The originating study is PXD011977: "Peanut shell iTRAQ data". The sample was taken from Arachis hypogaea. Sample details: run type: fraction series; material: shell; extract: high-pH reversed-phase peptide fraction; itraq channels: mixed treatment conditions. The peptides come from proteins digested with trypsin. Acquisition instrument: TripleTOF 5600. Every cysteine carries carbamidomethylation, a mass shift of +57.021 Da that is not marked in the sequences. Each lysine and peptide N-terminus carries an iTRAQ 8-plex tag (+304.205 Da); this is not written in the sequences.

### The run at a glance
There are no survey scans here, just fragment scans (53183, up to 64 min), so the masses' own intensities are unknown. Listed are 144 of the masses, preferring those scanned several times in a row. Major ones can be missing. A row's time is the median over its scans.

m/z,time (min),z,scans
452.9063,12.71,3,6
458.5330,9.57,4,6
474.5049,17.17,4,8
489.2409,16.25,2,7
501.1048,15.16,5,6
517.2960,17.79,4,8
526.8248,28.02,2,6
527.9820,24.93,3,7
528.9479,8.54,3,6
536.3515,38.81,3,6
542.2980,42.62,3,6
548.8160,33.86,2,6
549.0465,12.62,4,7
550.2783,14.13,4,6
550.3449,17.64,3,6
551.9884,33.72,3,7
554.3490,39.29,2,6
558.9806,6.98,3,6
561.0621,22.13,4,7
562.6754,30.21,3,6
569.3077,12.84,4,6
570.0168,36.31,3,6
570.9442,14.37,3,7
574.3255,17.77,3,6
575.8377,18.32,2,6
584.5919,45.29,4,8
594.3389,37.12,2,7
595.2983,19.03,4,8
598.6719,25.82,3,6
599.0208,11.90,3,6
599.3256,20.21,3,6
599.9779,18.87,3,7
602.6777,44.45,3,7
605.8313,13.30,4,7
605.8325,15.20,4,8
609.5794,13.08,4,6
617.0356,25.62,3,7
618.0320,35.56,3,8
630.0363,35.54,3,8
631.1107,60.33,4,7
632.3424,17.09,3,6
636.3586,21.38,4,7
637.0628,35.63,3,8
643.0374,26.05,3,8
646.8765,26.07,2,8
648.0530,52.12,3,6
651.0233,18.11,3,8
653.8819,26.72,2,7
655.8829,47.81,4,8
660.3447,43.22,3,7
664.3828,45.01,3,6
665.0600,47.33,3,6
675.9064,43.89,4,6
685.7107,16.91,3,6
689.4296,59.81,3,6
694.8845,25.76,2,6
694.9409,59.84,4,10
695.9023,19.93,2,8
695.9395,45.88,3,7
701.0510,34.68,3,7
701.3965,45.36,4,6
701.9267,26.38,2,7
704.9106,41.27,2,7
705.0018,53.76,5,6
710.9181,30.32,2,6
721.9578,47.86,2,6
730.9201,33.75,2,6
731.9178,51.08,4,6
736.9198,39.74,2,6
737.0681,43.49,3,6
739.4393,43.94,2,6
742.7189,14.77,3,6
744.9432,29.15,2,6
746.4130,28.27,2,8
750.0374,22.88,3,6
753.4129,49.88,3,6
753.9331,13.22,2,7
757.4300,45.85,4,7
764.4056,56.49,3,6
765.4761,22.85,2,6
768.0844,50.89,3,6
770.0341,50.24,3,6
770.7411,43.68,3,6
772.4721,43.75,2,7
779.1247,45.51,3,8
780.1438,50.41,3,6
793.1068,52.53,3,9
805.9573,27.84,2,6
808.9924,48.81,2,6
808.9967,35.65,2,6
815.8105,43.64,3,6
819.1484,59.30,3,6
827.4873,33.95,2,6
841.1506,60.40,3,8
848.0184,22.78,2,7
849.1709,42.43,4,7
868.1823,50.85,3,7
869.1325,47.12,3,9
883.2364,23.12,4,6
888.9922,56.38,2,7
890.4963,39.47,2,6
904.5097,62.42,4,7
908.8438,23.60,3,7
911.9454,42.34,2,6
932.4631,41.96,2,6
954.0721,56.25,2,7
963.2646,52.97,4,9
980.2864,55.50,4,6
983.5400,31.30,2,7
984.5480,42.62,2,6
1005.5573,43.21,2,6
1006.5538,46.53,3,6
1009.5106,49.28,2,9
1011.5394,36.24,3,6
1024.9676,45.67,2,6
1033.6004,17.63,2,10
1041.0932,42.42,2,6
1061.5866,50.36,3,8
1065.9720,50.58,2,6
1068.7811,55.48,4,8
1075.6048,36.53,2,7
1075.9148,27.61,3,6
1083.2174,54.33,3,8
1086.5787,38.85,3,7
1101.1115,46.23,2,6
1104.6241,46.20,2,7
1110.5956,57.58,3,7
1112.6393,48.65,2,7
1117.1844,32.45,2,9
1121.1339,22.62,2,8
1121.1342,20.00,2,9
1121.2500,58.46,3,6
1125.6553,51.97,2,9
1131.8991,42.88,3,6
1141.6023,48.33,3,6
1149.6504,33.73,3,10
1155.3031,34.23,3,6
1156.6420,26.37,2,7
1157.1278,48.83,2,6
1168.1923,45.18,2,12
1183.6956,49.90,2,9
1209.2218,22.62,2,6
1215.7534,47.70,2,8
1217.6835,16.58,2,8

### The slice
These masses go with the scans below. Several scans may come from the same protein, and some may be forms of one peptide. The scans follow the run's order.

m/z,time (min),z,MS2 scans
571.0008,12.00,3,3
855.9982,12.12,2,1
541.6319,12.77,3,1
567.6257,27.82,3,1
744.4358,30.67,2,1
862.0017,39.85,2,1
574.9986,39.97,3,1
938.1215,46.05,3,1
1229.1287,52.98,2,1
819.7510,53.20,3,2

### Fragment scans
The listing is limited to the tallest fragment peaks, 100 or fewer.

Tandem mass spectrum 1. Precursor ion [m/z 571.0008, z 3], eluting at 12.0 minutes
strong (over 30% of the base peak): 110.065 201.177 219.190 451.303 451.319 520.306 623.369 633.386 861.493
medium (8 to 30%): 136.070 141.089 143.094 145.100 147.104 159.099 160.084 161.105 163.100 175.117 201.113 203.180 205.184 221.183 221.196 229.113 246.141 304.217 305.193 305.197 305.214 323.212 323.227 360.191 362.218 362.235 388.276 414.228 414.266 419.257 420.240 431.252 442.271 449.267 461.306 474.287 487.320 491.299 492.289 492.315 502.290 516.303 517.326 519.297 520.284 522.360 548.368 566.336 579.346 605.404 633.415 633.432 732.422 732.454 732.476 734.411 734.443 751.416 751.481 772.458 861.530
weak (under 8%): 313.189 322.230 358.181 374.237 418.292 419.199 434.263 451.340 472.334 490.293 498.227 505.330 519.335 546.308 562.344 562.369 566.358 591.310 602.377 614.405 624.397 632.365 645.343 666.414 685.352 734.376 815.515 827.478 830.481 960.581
Peaks accounted for: 451.319 (y1 +K), 566.336 (y2 +D), 623.369 (y3 +G), 751.416 (y4 +Q), 362.235 (b1 +G), 449.267 (b2 +S), 520.306 (b3 +A), 633.386 (b4 +I), 732.454 (b5 +V), 861.493 (b6 +E), 960.581 (b7 +V), 734.411 (y4-NH3), 431.252 (b2-H2O), 502.290 (b3-H2O), 492.315 (a3), 305.214 (whole tag)
Best hit: GSAIVEVQGDK, probability 0.99
Source protein: HTH La-type RNA-binding domain-containing protein (Ahy_A06g026201, A0A445CJR7)

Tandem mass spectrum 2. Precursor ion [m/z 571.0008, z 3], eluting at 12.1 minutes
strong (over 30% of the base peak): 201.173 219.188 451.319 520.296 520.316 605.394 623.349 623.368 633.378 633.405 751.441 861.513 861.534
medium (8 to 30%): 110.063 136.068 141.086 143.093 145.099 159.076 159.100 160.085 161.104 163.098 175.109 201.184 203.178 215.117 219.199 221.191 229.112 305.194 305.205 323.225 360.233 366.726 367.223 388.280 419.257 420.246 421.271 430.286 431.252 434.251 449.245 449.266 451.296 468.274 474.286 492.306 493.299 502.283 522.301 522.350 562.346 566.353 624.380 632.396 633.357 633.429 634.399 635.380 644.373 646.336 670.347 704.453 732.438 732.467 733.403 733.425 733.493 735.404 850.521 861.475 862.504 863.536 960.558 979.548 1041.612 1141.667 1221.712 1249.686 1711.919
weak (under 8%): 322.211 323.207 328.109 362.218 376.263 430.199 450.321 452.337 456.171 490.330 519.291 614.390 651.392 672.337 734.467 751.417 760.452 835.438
Same precursor as scan 1 and at about the same time. Recurring here: scan 1's b2, b3, b4, b5, b6, y1, y3 and y4.
Peaks accounted for: 451.319 (y1 +K), 566.353 (y2 +D), 623.368 (y3 +G), 751.417 (y4 +Q), 979.548 (y6 +EV), 449.266 (b2 +GS), 520.296 (b3 +A), 633.378 (b4 +I), 732.467 (b5 +V), 861.513 (b6 +E), 960.558 (b7 +V), 733.425 (y4-H2O), 623.349 (y9-NH3(2+)), 431.252 (b2-H2O), 502.283 (b3-H2O), 421.271 (a2), 492.306 (a3), 605.394 (a4)
Best hit: GSAIVEVQGDK, probability 0.99
Source protein: HTH La-type RNA-binding domain-containing protein (Ahy_A06g026201, A0A445CJR7)

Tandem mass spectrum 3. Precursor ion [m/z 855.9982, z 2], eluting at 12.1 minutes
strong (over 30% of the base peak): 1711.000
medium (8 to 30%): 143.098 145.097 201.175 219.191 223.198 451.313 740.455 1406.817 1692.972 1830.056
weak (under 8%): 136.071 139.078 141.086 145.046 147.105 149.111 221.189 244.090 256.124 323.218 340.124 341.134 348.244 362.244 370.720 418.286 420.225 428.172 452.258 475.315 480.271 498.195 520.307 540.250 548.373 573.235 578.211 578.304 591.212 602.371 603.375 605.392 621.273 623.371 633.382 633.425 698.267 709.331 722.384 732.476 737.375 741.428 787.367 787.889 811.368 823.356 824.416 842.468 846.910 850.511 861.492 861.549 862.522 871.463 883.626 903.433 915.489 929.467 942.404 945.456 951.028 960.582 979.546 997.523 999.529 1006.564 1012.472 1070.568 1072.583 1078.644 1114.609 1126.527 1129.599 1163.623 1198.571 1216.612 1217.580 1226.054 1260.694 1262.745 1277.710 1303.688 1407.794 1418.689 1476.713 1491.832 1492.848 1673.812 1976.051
The same neutral mass as scan 1, in a different charge state and at about the same time. Shared peaks include scan 1's b3, b4, b6, b7, y1 and y3.
Peaks accounted for: 451.313 (y1 +K), 623.371 (y3 +GD), 850.511 (y5 +VQ), 979.546 (y6 +E), 1262.745 (y9 +AIV), 520.307 (b3 +GSA), 633.382 (b4 +I), 861.492 (b6 +VE), 960.582 (b7 +V), 1260.694 (b10 +QGD), 605.392 (a4), 1711.000 (parent)
Best hit: GSAIVEVQGDK, probability 0.90
Source protein: HTH La-type RNA-binding domain-containing protein (Ahy_A06g026201, A0A445CJR7)

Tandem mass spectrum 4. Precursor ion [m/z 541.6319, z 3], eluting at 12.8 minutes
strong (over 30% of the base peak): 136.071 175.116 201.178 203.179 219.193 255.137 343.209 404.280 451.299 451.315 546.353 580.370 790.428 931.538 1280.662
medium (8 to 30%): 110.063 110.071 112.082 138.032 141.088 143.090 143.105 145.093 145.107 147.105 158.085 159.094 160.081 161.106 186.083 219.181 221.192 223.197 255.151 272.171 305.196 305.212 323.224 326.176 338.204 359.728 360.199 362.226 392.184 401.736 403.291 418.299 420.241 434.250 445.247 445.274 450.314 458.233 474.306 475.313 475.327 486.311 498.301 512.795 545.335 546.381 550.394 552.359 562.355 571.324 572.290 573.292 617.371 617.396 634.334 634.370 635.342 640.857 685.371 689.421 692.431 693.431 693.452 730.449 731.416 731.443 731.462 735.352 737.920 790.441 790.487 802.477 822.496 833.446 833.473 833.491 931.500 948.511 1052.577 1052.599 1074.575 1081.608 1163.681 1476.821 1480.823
Peaks accounted for: 175.116 (y1 +R), 272.171 (y2 +P), 343.209 (y3 +A), 458.233 (y4 +D), 571.324 (y5 +I), 833.446 (y7 +VY), 404.280 (b1 +V), 338.204 (b3(2+) +RD), 790.441 (b4 +D), 1052.577 (b6 +VY), 1280.662 (b8 +ID), 326.176 (y3-NH3), 305.212 (whole tag)
Best hit: VRDDVYIDAPR, probability 0.99
Source protein: Uncharacterized protein (Ahy_A09g041784, A0A445BDR8)

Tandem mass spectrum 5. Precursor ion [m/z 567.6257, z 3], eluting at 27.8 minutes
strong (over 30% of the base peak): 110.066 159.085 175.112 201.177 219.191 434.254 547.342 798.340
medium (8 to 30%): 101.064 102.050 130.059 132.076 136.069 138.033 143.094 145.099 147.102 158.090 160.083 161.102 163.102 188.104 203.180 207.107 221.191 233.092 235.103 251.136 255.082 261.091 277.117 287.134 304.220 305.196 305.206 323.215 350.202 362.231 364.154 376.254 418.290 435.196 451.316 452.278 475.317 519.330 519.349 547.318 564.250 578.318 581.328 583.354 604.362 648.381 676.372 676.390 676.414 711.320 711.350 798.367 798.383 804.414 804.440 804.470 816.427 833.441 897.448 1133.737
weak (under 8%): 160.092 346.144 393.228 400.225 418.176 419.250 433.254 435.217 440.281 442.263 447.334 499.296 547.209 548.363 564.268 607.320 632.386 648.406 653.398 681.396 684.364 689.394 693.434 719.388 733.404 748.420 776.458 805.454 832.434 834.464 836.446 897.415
Peaks accounted for: 435.196 (y3 +MER), 564.250 (y4 +E), 711.320 (y5 +F), 798.340 (y6 +S), 897.415 (y7 +V), 434.254 (b1 +E), 547.342 (b2 +L), 676.390 (b3 +E), 804.440 (b4 +Q), 158.090 (y1-NH3), 287.134 (y2-NH3), 418.176 (y3-NH3), 547.209 (y4-NH3), 519.349 (a2), 648.381 (a3)
Best hit: ELEQVSFEMER, probability 0.99
Source protein: Protein CROWDED NUCLEI (Ahy_B01g053193, A0A445ARD3)

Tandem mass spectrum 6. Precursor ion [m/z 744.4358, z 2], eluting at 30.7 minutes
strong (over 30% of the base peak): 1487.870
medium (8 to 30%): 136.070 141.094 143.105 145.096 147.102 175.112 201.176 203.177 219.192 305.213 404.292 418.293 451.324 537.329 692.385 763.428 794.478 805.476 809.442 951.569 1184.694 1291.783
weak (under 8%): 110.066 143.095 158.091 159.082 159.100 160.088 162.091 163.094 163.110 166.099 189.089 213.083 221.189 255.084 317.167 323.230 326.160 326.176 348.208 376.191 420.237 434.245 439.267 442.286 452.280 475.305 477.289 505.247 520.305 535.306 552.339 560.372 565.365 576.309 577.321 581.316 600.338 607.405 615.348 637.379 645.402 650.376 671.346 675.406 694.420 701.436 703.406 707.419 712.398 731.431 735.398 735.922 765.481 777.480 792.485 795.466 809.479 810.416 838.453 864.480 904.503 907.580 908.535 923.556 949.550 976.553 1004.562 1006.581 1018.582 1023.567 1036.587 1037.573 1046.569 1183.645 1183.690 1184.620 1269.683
Peaks accounted for: nothing assigned
Best hit: unknown

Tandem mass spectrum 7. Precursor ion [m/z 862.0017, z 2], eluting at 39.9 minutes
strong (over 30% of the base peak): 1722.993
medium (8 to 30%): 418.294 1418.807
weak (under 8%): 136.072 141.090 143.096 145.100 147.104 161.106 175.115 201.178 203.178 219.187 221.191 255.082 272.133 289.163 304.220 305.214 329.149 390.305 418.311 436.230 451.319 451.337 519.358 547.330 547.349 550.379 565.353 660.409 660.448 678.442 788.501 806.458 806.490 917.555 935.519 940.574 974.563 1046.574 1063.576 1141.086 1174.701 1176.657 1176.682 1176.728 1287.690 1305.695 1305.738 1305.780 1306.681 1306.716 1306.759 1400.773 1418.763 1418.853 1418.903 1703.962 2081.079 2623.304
Peaks accounted for: 289.163 (y2 +NR), 436.230 (y3 +F), 806.458 (y7), 935.519 (y8 +E), 1063.576 (y9 +Q), 1176.657 (y10 +L), 1305.695 (y11 +E), 418.294 (b1 +L), 547.349 (b2 +E), 788.501 (b4 +LQ), 974.563 (b6 +EG), 272.133 (y2-NH3), 1287.690 (y11-H2O), 390.305 (a1), 519.358 (a2), 1722.993 (parent), 305.214 (whole tag)
Best hit: LELQEGISLFNR, probability 0.90
Source protein: SEC7 domain-containing protein (Ahy_B04g071711, A0A444ZLF4)

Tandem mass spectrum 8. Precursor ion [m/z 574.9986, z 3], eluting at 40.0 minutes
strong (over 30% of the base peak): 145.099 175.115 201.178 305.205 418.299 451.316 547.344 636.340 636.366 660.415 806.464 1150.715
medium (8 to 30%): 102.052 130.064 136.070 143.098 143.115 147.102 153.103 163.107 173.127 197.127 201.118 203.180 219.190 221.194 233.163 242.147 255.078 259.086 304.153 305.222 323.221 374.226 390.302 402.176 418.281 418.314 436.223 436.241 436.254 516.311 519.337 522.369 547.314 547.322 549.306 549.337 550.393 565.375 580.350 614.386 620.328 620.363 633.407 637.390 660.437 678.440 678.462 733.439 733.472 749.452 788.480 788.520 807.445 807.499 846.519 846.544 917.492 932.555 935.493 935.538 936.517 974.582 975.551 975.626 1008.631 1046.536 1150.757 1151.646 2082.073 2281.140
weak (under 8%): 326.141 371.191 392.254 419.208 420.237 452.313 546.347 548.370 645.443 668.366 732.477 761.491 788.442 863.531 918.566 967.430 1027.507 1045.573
The same neutral mass as scan 7, in a different charge state and at about the same time. Recurring here: scan 7's b1, b2, y3 and y7.
Peaks accounted for: 436.223 (y3 +FNR), 549.306 (y4 +L), 636.340 (y5 +S), 806.464 (y7 +GI), 935.493 (y8 +E), 418.299 (b1 +L), 547.344 (b2 +E), 660.415 (b3 +L), 788.480 (b4 +Q), 419.208 (y3-NH3), 788.442 (y7-H2O), 917.492 (y8-H2O), 1046.536 (y9-NH3), 390.302 (a1), 519.337 (a2), 371.191 (int(ELQ))
Best hit: LELQEGISLFNR, probability 0.99
Source protein: SEC7 domain-containing protein (Ahy_B04g071711, A0A444ZLF4)

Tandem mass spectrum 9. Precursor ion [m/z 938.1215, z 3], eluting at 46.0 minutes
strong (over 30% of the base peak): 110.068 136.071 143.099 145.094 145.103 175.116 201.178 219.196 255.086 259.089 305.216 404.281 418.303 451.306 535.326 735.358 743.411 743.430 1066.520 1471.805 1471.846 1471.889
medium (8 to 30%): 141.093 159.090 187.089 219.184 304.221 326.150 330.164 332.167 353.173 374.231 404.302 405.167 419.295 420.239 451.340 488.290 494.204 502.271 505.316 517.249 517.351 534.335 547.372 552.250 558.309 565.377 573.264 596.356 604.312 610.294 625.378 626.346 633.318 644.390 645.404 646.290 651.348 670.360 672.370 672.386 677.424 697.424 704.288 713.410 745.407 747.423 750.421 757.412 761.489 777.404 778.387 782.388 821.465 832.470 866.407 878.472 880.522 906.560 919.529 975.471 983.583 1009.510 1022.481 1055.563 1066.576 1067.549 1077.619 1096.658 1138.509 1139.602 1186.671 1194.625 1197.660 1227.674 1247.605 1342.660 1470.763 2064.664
Peaks accounted for: 175.116 (y1 +R), 488.290 (y4 +EAI), 1138.509 (y19(2+)), 404.281 (b1 +V), 535.326 (b2 +M), 672.386 (b3 +H), 743.411 (b4 +A), 604.312 (b8(2+)), 735.358 (b10(2+) +FD), 1022.481 (b15-NH3(2+)), 644.390 (a3), 305.216 (whole tag)
Best hit: VMHAYVDSFDFQGMQFDEAIR isolated at M+2, probability 0.55; alternatively VMHAYVDSFDFQGMEFDEAIR isolated at M+1, probability 0.05; alternatively VMHAYVDSFDFQ(deam)GMQFDEAIR isolated at M+1, probability 0.05
Source protein: SEC7 domain-containing protein (Ahy_B04g071711, A0A444ZLF4), if the peptide is right

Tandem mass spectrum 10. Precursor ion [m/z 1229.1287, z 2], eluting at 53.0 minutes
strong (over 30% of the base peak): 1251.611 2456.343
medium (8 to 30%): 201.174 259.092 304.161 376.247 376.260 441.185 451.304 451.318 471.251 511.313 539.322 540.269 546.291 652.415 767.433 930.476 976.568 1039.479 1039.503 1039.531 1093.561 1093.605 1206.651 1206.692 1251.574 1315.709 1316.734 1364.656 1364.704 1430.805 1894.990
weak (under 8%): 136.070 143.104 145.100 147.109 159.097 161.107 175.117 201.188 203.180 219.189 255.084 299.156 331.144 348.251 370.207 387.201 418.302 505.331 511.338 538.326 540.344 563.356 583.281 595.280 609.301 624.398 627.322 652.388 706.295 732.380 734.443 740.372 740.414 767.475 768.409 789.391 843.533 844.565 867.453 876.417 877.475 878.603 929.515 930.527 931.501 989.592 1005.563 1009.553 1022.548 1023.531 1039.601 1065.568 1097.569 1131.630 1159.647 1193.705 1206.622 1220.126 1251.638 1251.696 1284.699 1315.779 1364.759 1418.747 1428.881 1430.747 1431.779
Peaks accounted for: 175.117 (y1 +R), 304.161 (y2 +E), 546.291 (y4 +LE), 732.380 (y5 +W), 789.391 (y6 +G), 876.417 (y7 +S), 1039.479 (y8 +Y), 1251.574 (y10 +PD), 1364.656 (y11 +L), 376.247 (b1 +A), 539.322 (b2 +Y), 652.388 (b3 +L), 767.433 (b4 +D), 930.476 (b5 +Y), 1093.561 (b6 +Y), 1206.622 (b7 +L), 348.251 (a1), 511.313 (a2), 624.398 (a3)
Best hit: AYLDYYLPDYSGWLEER, probability 0.99
Source protein: Tetraspanin-3 (Ahy_A08g039278, A0A445BVT2)

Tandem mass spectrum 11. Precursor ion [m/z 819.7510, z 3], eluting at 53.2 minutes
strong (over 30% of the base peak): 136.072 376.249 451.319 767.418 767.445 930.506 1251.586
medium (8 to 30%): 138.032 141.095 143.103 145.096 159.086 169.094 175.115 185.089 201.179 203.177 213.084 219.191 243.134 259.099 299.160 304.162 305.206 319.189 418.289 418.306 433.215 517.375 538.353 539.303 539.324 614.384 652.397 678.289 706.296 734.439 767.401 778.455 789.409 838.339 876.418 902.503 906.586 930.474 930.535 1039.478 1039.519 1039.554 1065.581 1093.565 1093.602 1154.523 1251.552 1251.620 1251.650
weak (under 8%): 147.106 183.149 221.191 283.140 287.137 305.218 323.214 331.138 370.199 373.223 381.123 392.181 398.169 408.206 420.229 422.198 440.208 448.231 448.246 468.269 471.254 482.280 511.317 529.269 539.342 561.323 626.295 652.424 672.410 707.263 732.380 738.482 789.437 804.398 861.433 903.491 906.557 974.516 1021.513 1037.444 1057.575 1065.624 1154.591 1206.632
The same neutral mass as scan 10, at another charge and at about the same time. The peaks in common include that scan's b5, b6, b7, y2, y5, y7, y8 and y10.
Peaks accounted for: 304.162 (y2 +ER), 732.380 (y5 +WLE), 876.418 (y7 +SG), 1039.478 (y8 +Y), 1154.523 (y9 +D), 1251.552 (y10 +P), 626.295 (y10(2+)), 376.249 (b1 +A), 539.303 (b2 +Y), 652.397 (b3 +L), 767.418 (b4 +D), 930.474 (b5 +Y), 1093.565 (b6 +Y), 1206.632 (b7 +L), 287.137 (y2-NH3), 529.269 (y4-NH3), 511.317 (a2), 331.138 (int(SGW)), 392.181 (int(YLD))
Best hit: AYLDYYLPDYSGWLEER, probability 0.99
Source protein: Tetraspanin-3 (Ahy_A08g039278, A0A445BVT2)

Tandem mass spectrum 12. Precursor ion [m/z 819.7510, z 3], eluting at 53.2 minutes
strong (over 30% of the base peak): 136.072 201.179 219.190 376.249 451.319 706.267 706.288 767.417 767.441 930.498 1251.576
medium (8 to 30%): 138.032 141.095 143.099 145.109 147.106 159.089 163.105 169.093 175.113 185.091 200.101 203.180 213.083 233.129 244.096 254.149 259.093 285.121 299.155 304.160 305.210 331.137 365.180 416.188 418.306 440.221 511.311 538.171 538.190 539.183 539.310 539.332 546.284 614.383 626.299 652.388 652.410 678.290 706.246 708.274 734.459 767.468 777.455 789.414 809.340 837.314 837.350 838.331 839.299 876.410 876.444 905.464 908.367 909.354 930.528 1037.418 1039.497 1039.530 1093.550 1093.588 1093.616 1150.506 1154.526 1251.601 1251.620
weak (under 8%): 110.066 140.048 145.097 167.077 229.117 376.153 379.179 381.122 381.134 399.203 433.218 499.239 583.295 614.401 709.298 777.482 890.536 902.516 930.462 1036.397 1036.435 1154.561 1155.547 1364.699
The same precursor as scan 11 and at about the same time. Shared peaks include that scan's b3, b4, b6, y2, y7, y8, y9 and y10.
Peaks accounted for: 304.160 (y2 +ER), 546.284 (y4 +LE), 876.410 (y7 +SGW), 1039.497 (y8 +Y), 1154.526 (y9 +D), 1251.576 (y10 +P), 376.249 (b1 +A), 539.310 (b2 +Y), 652.388 (b3 +L), 767.417 (b4 +D), 930.498 (b5 +Y), 1093.550 (b6 +Y), 511.311 (a2), 305.210 (whole tag)
Best hit: AYLDYYLPDYSGWLEER, probability 0.99
Source protein: Tetraspanin-3 (Ahy_A08g039278, A0A445BVT2)

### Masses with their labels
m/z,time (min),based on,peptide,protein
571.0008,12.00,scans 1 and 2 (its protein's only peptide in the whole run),GSAIVEVQGDK,HTH La-type RNA-binding domain-containing protein (A0A445CJR7) (rests on one peptide)
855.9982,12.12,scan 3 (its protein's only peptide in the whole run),GSAIVEVQGDK,HTH La-type RNA-binding domain-containing protein (A0A445CJR7) (rests on one peptide)
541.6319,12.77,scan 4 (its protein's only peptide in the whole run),VRDDVYIDAPR,Uncharacterized protein (A0A445BDR8) (rests on one peptide)
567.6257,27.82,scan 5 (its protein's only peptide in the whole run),ELEQVSFEMER,Protein CROWDED NUCLEI (A0A445ARD3) (rests on one peptide)
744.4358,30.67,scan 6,unknown,-
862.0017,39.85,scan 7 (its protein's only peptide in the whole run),LELQEGISLFNR,SEC7 domain-containing protein (A0A444ZLF4) (rests on one peptide)
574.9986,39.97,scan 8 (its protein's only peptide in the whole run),LELQEGISLFNR,SEC7 domain-containing protein (A0A444ZLF4) (rests on one peptide)
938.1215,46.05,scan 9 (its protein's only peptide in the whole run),VMHAYVDSFDFQGMQFDEAIR isolated at M+2 (uncertain),"SEC7 domain-containing protein (A0A444ZLF4), if the peptide is right (rests on one peptide)"
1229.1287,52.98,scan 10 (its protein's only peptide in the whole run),AYLDYYLPDYSGWLEER,Tetraspanin-3 (A0A445BVT2) (rests on one peptide)
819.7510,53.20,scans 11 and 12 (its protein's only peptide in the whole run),AYLDYYLPDYSGWLEER,Tetraspanin-3 (A0A445BVT2) (rests on one peptide)